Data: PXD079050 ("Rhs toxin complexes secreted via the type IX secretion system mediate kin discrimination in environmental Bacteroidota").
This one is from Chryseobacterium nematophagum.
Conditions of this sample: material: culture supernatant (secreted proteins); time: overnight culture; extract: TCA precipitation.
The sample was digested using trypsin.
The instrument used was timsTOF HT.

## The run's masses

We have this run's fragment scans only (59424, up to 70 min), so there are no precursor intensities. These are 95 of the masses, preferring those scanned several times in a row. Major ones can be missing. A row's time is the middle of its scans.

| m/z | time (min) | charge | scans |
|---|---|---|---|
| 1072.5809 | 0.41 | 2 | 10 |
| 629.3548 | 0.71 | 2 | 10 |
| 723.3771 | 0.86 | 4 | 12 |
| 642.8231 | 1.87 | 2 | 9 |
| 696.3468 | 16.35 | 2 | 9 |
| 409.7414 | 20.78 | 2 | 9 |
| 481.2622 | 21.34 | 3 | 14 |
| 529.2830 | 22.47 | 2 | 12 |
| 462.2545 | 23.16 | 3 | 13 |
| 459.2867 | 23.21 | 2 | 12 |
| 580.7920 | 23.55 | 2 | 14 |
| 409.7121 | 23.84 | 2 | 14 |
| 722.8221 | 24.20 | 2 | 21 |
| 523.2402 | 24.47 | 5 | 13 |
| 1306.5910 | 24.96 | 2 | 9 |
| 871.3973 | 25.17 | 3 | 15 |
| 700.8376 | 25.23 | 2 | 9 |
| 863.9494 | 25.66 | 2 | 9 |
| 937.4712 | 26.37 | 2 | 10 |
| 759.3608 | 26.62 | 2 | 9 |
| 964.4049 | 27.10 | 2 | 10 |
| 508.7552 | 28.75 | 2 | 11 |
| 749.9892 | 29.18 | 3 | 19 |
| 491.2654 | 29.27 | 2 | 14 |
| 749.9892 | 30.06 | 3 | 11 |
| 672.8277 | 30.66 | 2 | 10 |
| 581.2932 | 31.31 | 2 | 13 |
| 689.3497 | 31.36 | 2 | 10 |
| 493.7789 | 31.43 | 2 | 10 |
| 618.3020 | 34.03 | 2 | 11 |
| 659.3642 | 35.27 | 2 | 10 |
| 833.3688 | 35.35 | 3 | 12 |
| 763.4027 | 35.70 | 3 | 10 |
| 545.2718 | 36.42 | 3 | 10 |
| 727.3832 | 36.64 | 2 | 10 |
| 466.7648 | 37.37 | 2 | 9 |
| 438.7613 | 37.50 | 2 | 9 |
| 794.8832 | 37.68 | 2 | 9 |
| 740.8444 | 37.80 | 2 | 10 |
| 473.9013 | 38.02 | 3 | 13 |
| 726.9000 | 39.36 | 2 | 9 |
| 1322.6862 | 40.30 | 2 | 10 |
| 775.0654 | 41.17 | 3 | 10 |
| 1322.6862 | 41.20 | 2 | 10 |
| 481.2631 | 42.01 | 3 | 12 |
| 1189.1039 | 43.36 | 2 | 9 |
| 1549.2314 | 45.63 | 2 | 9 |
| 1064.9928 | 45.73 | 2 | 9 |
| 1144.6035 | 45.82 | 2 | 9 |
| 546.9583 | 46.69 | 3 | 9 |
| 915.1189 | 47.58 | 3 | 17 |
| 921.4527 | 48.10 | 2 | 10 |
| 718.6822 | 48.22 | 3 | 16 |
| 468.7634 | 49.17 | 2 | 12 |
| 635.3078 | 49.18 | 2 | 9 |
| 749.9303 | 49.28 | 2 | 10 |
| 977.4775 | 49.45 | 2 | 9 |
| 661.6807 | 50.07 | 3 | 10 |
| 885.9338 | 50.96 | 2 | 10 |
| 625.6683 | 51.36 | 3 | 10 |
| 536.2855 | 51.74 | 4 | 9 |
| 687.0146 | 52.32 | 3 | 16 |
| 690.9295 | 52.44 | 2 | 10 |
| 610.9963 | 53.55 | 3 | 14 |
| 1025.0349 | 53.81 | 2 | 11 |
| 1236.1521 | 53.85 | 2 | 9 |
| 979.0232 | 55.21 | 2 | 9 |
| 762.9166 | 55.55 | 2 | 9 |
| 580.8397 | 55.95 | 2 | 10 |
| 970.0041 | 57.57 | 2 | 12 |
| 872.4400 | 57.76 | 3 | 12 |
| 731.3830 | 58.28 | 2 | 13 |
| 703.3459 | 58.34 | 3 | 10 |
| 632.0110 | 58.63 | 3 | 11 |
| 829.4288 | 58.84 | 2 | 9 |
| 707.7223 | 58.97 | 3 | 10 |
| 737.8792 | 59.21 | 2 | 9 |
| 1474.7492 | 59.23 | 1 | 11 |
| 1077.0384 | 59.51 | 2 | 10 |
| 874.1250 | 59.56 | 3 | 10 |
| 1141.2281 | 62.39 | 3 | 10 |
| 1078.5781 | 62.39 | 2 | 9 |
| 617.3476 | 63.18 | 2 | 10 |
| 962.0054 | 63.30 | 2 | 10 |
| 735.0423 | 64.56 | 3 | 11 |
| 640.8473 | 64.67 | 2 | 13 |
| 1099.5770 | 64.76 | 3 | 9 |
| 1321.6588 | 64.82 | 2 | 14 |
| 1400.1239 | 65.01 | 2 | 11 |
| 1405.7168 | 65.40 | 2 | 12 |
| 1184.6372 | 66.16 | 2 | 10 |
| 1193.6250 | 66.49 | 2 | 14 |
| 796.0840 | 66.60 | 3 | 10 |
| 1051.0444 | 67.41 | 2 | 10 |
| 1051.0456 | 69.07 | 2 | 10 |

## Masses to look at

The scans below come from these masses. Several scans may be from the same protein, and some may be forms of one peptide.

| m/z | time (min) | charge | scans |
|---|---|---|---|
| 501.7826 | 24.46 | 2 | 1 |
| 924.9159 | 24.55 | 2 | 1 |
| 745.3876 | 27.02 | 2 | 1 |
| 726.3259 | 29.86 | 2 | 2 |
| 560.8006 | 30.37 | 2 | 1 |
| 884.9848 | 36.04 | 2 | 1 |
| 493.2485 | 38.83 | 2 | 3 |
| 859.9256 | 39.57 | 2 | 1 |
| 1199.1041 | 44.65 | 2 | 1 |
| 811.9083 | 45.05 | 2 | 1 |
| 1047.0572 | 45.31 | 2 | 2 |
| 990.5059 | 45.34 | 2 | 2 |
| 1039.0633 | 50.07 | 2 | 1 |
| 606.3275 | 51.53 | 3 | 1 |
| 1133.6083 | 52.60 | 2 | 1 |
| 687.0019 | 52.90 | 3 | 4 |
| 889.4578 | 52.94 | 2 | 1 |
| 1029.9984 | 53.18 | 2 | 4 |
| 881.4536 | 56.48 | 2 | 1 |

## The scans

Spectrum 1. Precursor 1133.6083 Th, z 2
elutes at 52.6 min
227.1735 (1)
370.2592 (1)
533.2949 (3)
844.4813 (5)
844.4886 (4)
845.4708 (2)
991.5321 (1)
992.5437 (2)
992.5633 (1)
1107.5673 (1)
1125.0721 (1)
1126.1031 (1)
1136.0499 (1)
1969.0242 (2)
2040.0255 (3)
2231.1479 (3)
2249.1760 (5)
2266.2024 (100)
Matched peaks:
precursor	2266.2024
y7	844.4813
y4	533.2949
y18	2040.0255
y17	1969.0242
precursor-NH3(2+)	1125.0721
y8	991.5321
b2	227.1735
Putative peptide: LLAANTSTFENLFPTIEKEK [0.90]

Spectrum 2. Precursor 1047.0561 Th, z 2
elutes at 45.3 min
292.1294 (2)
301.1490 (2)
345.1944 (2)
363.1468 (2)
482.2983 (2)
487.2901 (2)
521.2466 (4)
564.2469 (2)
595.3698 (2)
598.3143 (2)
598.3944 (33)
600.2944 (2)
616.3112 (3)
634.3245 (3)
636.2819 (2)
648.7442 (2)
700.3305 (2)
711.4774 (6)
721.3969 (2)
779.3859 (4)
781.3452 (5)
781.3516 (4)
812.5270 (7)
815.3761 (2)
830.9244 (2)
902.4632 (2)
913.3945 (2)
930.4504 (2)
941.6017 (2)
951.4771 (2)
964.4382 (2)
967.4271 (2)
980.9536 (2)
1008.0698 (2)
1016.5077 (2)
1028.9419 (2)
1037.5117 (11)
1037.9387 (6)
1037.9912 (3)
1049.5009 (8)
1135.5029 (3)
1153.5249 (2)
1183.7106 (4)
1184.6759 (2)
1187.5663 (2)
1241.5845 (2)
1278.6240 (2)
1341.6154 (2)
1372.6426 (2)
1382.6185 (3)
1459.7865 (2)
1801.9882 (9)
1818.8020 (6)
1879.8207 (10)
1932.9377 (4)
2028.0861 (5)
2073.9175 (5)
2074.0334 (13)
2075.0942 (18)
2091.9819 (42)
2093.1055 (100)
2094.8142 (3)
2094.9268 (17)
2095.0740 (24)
Matched peaks:
precursor	2093.1055
y6	598.3944
y17	1801.9882
y8	812.5270
y7	711.4774
b6	781.3516
y12	1183.7106
b10-H2O	1135.5029
b5	634.3245
b12	1382.6185
b5-H2O	616.3112
b8	967.4271
b2	292.1294
b10	1153.5249
y14	1459.7865
y14-H2O(2+)	721.3969
Putative peptide: YQQTLM[Oxidation]EGSVQTLPIIGAK [0.99]

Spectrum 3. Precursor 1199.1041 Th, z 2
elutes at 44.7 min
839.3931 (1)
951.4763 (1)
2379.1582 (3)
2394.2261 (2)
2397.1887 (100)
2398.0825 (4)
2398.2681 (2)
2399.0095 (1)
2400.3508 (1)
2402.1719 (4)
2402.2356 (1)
Matched peaks:
precursor	2397.1887
b7	951.4763
Putative peptide: IYYFNHIAQENGLPNYEALK [0.60]

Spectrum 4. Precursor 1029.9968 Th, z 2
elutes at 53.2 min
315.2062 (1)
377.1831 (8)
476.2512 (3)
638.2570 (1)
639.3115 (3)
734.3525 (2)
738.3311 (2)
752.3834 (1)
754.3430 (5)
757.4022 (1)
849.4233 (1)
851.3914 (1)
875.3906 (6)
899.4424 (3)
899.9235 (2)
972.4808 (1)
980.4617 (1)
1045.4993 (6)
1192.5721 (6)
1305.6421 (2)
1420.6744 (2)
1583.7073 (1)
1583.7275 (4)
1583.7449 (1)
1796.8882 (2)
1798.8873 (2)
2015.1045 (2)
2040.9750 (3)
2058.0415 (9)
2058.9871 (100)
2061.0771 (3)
Matched peaks:
precursor	2058.9871
b3	377.1831
y7	875.3906
y9	1045.4993
y10	1192.5721
b6	754.3430
b4	476.2512
b5	639.3115
y12	1420.6744
y11	1305.6421
y6	738.3311
y16(2+)	980.4617
b7-H2O	849.4233
y13	1583.7449
Putative peptide: VYNVYDIFGLHEGEFEK [0.99]

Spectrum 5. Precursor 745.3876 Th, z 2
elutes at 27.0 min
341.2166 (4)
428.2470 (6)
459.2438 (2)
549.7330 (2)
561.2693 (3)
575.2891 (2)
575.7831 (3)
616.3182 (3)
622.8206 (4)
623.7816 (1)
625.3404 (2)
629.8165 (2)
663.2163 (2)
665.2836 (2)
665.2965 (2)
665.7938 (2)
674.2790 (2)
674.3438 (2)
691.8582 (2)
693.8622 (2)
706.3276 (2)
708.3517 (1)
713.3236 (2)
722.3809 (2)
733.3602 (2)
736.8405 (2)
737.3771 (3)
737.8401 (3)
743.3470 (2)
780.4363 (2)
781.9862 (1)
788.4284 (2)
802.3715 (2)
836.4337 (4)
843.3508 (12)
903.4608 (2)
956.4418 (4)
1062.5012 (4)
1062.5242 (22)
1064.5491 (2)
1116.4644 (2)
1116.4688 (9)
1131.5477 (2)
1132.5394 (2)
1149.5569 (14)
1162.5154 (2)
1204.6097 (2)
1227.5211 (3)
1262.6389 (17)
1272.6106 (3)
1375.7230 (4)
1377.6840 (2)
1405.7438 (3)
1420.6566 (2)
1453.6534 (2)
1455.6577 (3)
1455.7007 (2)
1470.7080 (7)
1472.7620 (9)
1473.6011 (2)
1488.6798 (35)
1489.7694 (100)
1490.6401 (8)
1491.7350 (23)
Matched peaks:
precursor	1489.7694
y9	1062.5242
y11	1262.6389
y10	1149.5569
b4	428.2470
y12	1375.7230
y7	836.4337
b3	341.2166
y11-H2O(2+)	622.8206
y5	561.2693
y10-NH3	1132.5394
y10-H2O	1131.5477
y10(2+)	575.2891
Putative peptide: NIISPEFKNEGNK [0.99]

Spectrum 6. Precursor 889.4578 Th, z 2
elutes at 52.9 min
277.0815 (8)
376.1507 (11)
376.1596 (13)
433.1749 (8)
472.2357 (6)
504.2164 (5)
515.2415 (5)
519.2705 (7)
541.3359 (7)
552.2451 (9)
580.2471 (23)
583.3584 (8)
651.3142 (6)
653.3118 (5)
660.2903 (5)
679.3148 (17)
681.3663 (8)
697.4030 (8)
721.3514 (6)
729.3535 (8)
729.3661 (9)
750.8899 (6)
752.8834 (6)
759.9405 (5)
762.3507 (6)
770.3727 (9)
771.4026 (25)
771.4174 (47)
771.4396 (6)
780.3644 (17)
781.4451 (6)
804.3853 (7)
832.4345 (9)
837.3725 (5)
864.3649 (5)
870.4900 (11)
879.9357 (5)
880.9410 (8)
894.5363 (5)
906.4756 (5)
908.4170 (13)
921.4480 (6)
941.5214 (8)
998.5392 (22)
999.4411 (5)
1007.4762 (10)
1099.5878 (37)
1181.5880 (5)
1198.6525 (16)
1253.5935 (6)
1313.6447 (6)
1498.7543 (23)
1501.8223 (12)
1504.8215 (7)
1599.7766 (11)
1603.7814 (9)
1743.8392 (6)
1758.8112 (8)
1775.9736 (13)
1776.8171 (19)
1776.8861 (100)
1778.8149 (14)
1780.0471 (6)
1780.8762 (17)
Matched peaks:
y6	771.4174
y10	1099.5878
b5	580.2471
y9	998.5392
b6	679.3148
b7	780.3644
y11	1198.6525
b9	908.4170
y14	1501.8223
y7	870.4900
b3	376.1507
b10	1007.4762
b15	1603.7814
a5	552.2451
b2	277.0815
b4	433.1749
y8	941.5214
precursor-NH3(2+)	880.9410
a6	651.3142
b7-H2O	762.3507
b8	837.3725
Putative peptide: M[Oxidation]EVGFVTGAVPVDWVR [0.99]

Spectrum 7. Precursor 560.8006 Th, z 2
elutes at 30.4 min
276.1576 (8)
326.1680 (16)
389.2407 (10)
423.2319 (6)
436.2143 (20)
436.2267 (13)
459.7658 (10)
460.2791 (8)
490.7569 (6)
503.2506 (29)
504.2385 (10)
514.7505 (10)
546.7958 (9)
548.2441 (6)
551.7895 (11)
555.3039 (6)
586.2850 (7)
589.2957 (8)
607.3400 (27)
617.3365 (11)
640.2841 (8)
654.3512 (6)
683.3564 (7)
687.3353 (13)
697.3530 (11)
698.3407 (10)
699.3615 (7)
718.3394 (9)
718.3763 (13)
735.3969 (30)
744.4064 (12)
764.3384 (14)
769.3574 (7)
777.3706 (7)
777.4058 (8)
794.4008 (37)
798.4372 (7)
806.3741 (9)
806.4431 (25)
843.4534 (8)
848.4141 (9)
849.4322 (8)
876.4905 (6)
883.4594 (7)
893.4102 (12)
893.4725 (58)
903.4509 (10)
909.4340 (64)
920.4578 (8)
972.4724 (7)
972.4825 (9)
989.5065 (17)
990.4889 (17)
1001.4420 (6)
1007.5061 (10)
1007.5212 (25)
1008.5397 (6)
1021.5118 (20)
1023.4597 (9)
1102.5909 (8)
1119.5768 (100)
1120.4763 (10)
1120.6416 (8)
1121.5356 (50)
Matched peaks:
y8	893.4725
y6	735.3969
y5	607.3400
y7	806.4431
y9	1007.5212
y9-H2O	989.5065
y9-NH3	990.4889
y6-NH3	718.3763
precursor-H2O(2+)	551.7895
y3	389.2407
y2	276.1576
y4	460.2791
Putative peptide: INSAQFAIEK [0.99]

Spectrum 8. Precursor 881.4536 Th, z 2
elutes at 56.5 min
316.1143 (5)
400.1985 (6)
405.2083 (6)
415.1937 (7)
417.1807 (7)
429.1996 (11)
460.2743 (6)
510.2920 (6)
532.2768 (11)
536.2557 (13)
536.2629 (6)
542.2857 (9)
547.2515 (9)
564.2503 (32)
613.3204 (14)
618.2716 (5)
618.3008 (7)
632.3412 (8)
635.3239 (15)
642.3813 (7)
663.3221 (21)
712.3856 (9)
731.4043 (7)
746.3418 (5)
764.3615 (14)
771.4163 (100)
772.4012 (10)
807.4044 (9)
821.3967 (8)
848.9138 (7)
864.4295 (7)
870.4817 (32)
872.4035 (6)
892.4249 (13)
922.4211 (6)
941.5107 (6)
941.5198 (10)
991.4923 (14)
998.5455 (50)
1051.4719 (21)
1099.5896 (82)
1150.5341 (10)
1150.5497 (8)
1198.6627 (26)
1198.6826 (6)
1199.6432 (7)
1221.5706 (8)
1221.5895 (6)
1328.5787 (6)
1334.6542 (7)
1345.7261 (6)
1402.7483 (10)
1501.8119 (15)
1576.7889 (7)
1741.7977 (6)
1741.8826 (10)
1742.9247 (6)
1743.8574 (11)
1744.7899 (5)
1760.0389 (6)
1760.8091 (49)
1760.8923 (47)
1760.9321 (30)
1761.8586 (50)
Against scan 6, the neutral mass is about 16.01 Da lighter. Shared peaks include that scan's y6, y7, y8, y9, y10, y11 and y14. Moved by the same mass: that scan's b5 to 564.2503, b6 to 663.3221, b7 to 764.3615, b9 to 892.4249.
Matched peaks:
y6	771.4163
y10	1099.5896
y9	998.5455
b5	564.2503
y7	870.4817
y11	1198.6627
b6	663.3221
y14	1501.8119
a6	635.3239
b10	991.4923
b7	764.3615
a5	536.2557
b9	892.4249
y8	941.5198
y13	1402.7483
b8	821.3967
b4	417.1807
a9	864.4295
y12	1345.7261
Putative peptide: MEVGFVTGAVPVDWVR [0.99]

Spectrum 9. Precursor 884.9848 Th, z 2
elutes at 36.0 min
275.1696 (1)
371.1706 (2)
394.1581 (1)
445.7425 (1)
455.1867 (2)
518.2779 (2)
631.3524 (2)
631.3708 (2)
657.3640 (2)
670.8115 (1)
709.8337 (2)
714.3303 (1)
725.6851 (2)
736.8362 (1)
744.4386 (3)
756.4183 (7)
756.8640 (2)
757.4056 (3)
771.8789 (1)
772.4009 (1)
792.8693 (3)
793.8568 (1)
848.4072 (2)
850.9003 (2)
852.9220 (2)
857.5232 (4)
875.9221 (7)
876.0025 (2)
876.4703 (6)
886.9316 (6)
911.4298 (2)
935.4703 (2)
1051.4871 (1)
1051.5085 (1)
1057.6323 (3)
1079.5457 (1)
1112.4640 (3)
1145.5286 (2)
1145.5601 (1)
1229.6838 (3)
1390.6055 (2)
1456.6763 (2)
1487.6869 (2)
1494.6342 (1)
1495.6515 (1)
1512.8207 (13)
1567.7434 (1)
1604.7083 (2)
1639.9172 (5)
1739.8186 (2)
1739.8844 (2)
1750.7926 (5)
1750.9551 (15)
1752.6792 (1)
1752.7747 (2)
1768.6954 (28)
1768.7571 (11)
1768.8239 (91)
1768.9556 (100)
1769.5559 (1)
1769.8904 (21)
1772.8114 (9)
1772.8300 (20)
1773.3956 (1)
Matched peaks:
precursor	1768.9556
y16(2+)	756.4183
precursor-NH3(2+)	876.4703
y17	1639.9172
y9	857.5232
y13	1229.6838
y11	1057.6323
y8	744.4386
y6	518.2779
y7	631.3524
Putative peptide: EKPANGDSIIILGGATGR [0.90]

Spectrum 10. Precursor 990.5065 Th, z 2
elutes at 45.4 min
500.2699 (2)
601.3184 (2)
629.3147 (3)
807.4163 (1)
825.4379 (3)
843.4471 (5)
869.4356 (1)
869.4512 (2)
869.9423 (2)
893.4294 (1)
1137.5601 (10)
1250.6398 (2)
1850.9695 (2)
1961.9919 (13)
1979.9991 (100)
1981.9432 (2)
Matched peaks:
precursor	1979.9991
y9	1137.5601
b7	843.4471
b7-H2O	825.4379
b5	629.3147
y15	1850.9695
b4	500.2699
y10	1250.6398
b10(2+)	601.3184
y14(2+) iso1	869.9423
y7	893.4294
y14(2+)	869.4356
Putative peptide: EIKEETLPFNEENFLK [0.99]

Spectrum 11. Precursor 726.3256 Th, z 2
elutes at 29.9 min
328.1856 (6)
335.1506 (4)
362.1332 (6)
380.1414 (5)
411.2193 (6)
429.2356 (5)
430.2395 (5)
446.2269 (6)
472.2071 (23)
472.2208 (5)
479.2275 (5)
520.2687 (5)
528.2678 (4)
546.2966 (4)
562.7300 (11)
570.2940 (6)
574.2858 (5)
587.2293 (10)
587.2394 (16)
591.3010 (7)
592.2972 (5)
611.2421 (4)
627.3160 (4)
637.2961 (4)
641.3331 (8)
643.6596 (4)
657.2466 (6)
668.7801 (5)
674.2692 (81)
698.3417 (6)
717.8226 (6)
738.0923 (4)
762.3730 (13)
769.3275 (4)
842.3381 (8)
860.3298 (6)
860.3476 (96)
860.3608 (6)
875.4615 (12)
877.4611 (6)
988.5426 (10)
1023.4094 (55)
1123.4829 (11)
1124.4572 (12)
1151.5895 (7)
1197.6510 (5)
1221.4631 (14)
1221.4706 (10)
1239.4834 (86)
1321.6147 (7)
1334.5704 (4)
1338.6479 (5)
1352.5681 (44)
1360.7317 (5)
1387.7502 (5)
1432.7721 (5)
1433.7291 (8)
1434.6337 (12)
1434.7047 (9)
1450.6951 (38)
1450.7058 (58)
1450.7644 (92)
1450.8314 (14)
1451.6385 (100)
Matched peaks:
precursor	1451.6385
y6	860.3476
y9	1239.4834
y5	674.2692
y7	1023.4094
y10	1352.5681
y3	472.2071
y4	587.2394
y8	1124.4572
y8(2+)	562.7300
y9-H2O	1221.4706
y6-H2O	842.3381
b4-H2O	411.2193
y5-NH3	657.2466
b3	328.1856
b5	592.2972
b5-H2O	574.2858
b4	429.2356
y9-H2O(2+)	611.2421
y2	335.1506
y10-H2O	1334.5704
Putative peptide: VLDTYWSDHC[Carbamidomethyl]R [0.99]

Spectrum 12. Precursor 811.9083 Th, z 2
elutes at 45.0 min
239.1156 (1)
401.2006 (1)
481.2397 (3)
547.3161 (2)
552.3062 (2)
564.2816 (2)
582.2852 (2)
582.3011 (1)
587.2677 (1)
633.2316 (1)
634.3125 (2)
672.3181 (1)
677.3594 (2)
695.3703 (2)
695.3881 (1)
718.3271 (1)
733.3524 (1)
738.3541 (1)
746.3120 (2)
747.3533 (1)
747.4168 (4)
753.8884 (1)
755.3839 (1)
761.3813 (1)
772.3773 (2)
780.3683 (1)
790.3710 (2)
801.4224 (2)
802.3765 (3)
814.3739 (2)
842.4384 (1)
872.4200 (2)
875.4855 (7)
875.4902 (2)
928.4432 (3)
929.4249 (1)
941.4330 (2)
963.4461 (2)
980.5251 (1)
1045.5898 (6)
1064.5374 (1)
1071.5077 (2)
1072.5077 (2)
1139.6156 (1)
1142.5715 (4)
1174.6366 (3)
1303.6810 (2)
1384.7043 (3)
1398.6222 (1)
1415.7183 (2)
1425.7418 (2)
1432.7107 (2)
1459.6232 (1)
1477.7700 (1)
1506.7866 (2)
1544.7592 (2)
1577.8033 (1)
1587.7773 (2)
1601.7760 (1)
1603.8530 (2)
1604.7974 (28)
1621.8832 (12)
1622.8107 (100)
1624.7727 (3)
Matched peaks:
precursor	1622.8107
y9	1142.5715
y7	928.4432
y11	1384.7043
b4	481.2397
b6-H2O	677.3594
b6	695.3703
b5	582.2852
b9 iso1	1072.5077
b9	1071.5077
b5-H2O	564.2816
y4	552.3062
b2	239.1156
b7	842.4384
Putative peptide: HTLETIFNDYIEK [0.90]
Likely co-fragmented peptide: STEEEGIQSITDALK [z=2] - b6 633.2316, y8 875.4855, y10 1045.5898, y11 1174.6366, y13 1432.7107

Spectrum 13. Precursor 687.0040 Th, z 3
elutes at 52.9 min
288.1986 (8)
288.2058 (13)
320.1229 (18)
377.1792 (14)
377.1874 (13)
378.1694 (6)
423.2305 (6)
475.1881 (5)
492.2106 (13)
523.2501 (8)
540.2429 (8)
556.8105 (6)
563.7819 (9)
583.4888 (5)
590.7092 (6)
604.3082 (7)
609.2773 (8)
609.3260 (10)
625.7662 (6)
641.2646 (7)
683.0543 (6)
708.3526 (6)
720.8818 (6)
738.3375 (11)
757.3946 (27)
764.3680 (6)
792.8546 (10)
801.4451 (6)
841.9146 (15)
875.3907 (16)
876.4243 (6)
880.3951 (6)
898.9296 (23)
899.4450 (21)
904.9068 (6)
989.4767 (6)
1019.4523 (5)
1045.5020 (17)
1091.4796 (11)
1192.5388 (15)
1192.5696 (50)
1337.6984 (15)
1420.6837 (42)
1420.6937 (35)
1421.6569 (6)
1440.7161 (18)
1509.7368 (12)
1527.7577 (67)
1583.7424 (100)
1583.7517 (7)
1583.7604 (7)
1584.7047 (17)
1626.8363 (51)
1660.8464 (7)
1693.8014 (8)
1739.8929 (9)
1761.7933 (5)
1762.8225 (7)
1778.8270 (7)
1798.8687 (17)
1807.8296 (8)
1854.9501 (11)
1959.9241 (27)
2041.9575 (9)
The same neutral mass as scan 4, in a different charge state and at about the same time. Shared peaks include scan 4's b3, y6, y7, y9, y10, y12 and y13.
Matched peaks:
y13	1583.7424
y10	1192.5696
y12	1420.6837
y16	1959.9241
y15(2+)	898.9296
y9	1045.5020
y7	875.3907
y14(2+)	841.9146
b3	377.1792
int. NVYD	492.2106
y6	738.3375
y9(2+)	523.2501
y5	609.2773
y15-H2O	1778.8270
int. VYD	378.1694
y3	423.2305
Putative peptide: VYNVYDIFGLHEGEFEK [0.99]
Likely co-fragmented peptide: GFDIVSGGTDNHLMLVDLR [z=3] - y2 288.2058, b3 320.1229, y14 1527.7577, y15 1626.8363, y17 1854.9501

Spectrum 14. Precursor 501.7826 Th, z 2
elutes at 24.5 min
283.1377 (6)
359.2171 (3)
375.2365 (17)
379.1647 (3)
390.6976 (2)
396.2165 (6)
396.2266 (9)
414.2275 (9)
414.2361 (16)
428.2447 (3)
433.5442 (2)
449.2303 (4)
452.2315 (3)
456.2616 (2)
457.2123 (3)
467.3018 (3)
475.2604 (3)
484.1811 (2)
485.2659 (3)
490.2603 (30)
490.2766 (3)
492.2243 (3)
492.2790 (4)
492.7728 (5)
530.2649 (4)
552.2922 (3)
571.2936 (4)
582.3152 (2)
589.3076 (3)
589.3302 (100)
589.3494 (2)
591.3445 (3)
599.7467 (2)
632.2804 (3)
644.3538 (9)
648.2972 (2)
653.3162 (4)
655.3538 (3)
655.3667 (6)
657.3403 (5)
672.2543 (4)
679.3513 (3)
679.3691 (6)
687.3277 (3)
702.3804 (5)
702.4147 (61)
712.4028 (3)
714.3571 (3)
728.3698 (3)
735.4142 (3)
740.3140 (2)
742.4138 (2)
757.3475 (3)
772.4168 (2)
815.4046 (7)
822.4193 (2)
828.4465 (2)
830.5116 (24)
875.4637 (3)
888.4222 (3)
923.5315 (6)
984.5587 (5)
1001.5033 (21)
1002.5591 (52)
Matched peaks:
y5	589.3302
y6	702.4147
precursor	1002.5591
y4	490.2603
y7	830.5116
y3	375.2365
b4	414.2361
b4-H2O	396.2266
b3-H2O	283.1377
precursor-H2O(2+)	492.7728
b8	828.4465
Putative peptide: GDKIVDLSR [0.99]

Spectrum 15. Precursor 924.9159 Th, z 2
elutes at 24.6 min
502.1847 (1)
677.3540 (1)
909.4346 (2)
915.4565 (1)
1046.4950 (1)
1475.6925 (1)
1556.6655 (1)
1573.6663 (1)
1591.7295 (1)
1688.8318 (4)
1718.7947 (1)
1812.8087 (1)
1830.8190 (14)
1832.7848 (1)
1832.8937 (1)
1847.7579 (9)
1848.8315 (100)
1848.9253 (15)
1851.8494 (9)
Matched peaks:
precursor	1848.8315
y8	909.4346
y14	1591.7295
b14-H2O	1556.6655
y9	1046.4950
b4	502.1847
y6	677.3540
Putative peptide: EQDETSIHTMSSEVQK [0.90]

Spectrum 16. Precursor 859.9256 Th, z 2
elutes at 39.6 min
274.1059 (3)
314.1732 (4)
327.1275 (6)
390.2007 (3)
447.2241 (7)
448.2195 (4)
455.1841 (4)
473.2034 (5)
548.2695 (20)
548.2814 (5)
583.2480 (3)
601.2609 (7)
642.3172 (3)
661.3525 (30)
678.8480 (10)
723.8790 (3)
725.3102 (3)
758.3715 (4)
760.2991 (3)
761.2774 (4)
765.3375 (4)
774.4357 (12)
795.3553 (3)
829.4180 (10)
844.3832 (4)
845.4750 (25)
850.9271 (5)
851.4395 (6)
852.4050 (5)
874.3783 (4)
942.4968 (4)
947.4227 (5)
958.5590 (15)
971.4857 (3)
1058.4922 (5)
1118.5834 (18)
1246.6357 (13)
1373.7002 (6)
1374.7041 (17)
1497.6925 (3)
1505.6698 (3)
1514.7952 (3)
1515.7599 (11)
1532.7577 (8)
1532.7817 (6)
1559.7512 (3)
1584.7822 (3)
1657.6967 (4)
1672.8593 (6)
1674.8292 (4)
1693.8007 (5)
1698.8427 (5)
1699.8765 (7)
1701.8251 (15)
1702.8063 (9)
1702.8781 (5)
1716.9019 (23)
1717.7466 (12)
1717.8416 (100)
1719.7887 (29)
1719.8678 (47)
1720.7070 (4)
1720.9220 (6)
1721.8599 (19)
Matched peaks:
y6	661.3525
y8	845.4750
y5	548.2695
y10	1118.5834
y12	1374.7041
y9	958.5590
y11	1246.6357
y7	774.4357
y14-NH3	1515.7599
y12-H2O(2+)	678.8480
y4	447.2241
b6	601.2609
y14	1532.7817
b4-H2O	327.1275
precursor-H2O(2+)	850.9271
b10	1058.4922
b5	473.2034
b5-H2O	455.1841
b8	874.3783
y14-NH3(2+)	758.3715
b7	761.2774
y3	390.2007
b6-H2O	583.2480
b3	274.1059
Putative peptide: ADSAQQC[Carbamidomethyl]IALLTGNEK [0.99]

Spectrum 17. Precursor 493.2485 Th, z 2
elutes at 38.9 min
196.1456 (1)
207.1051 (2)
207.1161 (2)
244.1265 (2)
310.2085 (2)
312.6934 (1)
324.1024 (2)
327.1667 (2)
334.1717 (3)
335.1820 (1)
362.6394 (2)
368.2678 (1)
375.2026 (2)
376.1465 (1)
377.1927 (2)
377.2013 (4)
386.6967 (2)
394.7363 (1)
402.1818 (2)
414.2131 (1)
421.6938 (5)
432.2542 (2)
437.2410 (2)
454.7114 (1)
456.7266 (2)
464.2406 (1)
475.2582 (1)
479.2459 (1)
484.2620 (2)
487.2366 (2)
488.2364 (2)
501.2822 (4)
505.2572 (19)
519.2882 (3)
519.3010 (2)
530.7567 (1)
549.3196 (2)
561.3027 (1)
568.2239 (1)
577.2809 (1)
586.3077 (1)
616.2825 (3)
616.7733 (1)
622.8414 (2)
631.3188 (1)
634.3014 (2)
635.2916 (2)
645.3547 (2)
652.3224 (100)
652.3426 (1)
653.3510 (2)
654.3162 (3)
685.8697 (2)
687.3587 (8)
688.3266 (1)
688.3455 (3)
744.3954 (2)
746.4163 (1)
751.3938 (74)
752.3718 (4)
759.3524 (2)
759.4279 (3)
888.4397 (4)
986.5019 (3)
Matched peaks:
y5	652.3224
y6	751.3938
y4	505.2572
b3	334.1717
y3	377.1927
int. VFQ	375.2026
y4-NH3	488.2364
a2	207.1161
y5-NH3	635.2916
Putative peptide: SFVFQAMR [0.70]

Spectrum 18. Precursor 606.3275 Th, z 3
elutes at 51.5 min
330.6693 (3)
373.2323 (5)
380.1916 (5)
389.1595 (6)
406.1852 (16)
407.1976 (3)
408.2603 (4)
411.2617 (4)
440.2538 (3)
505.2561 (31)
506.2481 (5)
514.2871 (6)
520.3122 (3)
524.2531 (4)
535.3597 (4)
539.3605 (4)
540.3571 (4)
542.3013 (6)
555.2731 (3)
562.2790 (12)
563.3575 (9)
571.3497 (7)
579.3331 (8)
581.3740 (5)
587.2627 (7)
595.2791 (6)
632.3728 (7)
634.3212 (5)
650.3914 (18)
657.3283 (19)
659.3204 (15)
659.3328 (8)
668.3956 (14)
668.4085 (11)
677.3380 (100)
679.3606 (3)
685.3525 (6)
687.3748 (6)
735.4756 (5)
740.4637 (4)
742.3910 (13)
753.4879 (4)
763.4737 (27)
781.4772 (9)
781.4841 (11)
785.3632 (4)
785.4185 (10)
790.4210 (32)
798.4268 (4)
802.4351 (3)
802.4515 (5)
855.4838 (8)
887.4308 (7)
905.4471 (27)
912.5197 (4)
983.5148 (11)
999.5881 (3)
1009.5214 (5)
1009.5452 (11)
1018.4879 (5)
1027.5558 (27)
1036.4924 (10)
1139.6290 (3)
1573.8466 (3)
Matched peaks:
y6	677.3380
y7	790.4210
y4	505.2561
b7-H2O	763.4737
y8	905.4471
b9	1027.5558
int. PISLMD	657.3283
b6-H2O	650.3914
y3	406.1852
b6	668.3956
b9-H2O	1009.5452
b7	781.4841
y9	1036.4924
b5-H2O	563.3575
y6-H2O	659.3328
y8-H2O	887.4308
int. PISLM	542.3013
b9(2+)	514.2871
y3-NH3	389.1595
b5	581.3740
y9-H2O	1018.4879
int. PISL	411.2617
b8	912.5197
a7	753.4879
Putative peptide: ELKPISLMDLATVC[Carbamidomethyl]AR [0.99]

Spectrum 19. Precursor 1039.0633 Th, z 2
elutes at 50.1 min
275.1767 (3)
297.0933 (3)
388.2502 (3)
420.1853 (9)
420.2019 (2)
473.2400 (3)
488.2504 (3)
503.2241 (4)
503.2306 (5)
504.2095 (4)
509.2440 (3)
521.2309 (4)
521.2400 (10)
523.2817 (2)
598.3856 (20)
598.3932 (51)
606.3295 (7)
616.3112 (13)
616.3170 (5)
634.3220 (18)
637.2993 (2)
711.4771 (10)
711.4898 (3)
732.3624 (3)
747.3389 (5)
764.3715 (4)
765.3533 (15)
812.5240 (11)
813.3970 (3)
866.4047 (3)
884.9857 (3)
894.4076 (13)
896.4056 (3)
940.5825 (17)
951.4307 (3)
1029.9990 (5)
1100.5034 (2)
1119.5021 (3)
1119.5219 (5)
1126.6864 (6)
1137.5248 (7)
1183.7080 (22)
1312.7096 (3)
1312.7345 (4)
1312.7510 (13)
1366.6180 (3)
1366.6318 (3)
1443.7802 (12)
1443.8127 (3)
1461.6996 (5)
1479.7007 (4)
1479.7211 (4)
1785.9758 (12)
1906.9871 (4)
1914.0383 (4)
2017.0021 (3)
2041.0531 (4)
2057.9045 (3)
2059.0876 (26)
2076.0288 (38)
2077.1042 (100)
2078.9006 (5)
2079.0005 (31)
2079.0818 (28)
Against scan 2, this peptide measures about 15.99 Da lighter. Shared peaks include that scan's b5, y6, y7, y8 and y12. Moved by the same mass: scan 2's b6 to 765.3533, b8 to 951.4307, b10 to 1137.5248, b12 to 1366.6318, y14 to 1443.7802.
Matched peaks:
precursor	2077.1042
y6	598.3932
y12	1183.7080
b5	634.3220
y9	940.5825
b6	765.3533
y13	1312.7510
b7	894.4076
b5-H2O	616.3112
y17	1785.9758
y14	1443.7802
y8	812.5240
y7	711.4771
b3	420.1853
b10	1137.5248
a5	606.3295
y11	1126.6864
b10-H2O	1119.5219
b13-H2O	1461.6996
b4-NH3	504.2095
b4	521.2309
b4-H2O	503.2241
b13	1479.7211
y18	1914.0383
a7	866.4047
y4	388.2502
b12	1366.6318
b8	951.4307
y17-NH3(2+)	884.9857
Putative peptide: YQQTLMEGSVQTLPIIGAK [0.99]

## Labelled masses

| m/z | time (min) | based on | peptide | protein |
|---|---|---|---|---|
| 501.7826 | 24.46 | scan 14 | GDKIVDLSR | Phosphoribosylformylglycinamidine synthase (A0A3M7L7D6) |
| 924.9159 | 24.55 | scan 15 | EQDETSIHTMSSEVQK | Phosphoribosylformylglycinamidine synthase (A0A3M7L7D6) |
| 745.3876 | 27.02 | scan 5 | NIISPEFKNEGNK | Phosphoribosylformylglycinamidine synthase (A0A3M7L7D6) |
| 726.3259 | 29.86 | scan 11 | VLDTYWSDHC[Carbamidomethyl]R | Phosphoribosylformylglycinamidine synthase (A0A3M7L7D6) |
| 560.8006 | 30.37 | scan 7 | INSAQFAIEK | Phosphoribosylformylglycinamidine synthase (A0A3M7L7D6) |
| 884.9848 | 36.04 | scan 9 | EKPANGDSIIILGGATGR | Phosphoribosylformylglycinamidine synthase (A0A3M7L7D6) |
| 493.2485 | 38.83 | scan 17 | SFVFQAMR (uncertain) | Phosphoribosylformylglycinamidine synthase (A0A3M7L7D6), if the peptide is right |
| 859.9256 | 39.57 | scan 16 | ADSAQQC[Carbamidomethyl]IALLTGNEK | Phosphoribosylformylglycinamidine synthase (A0A3M7L7D6) |
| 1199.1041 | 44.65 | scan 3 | IYYFNHIAQENGLPNYEALK (uncertain) | Phosphoribosylformylglycinamidine synthase (A0A3M7L7D6), if the peptide is right |
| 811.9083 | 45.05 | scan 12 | HTLETIFNDYIEK | Phosphoribosylformylglycinamidine synthase (A0A3M7L7D6) |
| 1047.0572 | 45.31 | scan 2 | YQQTLM[Oxidation]EGSVQTLPIIGAK | Phosphoribosylformylglycinamidine synthase (A0A3M7L7D6) |
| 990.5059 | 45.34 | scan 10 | EIKEETLPFNEENFLK | Phosphoribosylformylglycinamidine synthase (A0A3M7L7D6) |
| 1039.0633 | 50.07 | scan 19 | YQQTLMEGSVQTLPIIGAK | Phosphoribosylformylglycinamidine synthase (A0A3M7L7D6) |
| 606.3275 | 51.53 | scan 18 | ELKPISLMDLATVC[Carbamidomethyl]AR | Phosphoribosylformylglycinamidine synthase (A0A3M7L7D6) |
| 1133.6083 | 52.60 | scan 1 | LLAANTSTFENLFPTIEKEK | Phosphoribosylformylglycinamidine synthase (A0A3M7L7D6) |
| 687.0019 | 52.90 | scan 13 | VYNVYDIFGLHEGEFEK | Phosphoribosylformylglycinamidine synthase (A0A3M7L7D6) |
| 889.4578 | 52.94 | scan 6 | M[Oxidation]EVGFVTGAVPVDWVR | Phosphoribosylformylglycinamidine synthase (A0A3M7L7D6) |
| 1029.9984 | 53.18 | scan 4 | VYNVYDIFGLHEGEFEK | Phosphoribosylformylglycinamidine synthase (A0A3M7L7D6) |
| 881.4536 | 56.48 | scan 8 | MEVGFVTGAVPVDWVR | Phosphoribosylformylglycinamidine synthase (A0A3M7L7D6) |

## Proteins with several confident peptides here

- Scans 1, 2, 4, 5, 6, 7, 8, 9, 10, 11, 12, 13, 14, 15, 16, 18 and 19: 14 peptides of Phosphoribosylformylglycinamidine synthase (D1632_12975, A0A3M7L7D6). These scans cover residues 38-54, 92-107, 209-219, 238-250, 257-272, 410-425, 427-444, 456-471, 584-592, 613-628, 662-680, 797-809 and 914-943 of its 1231 residues. Scans 3 and 17 may belong here too.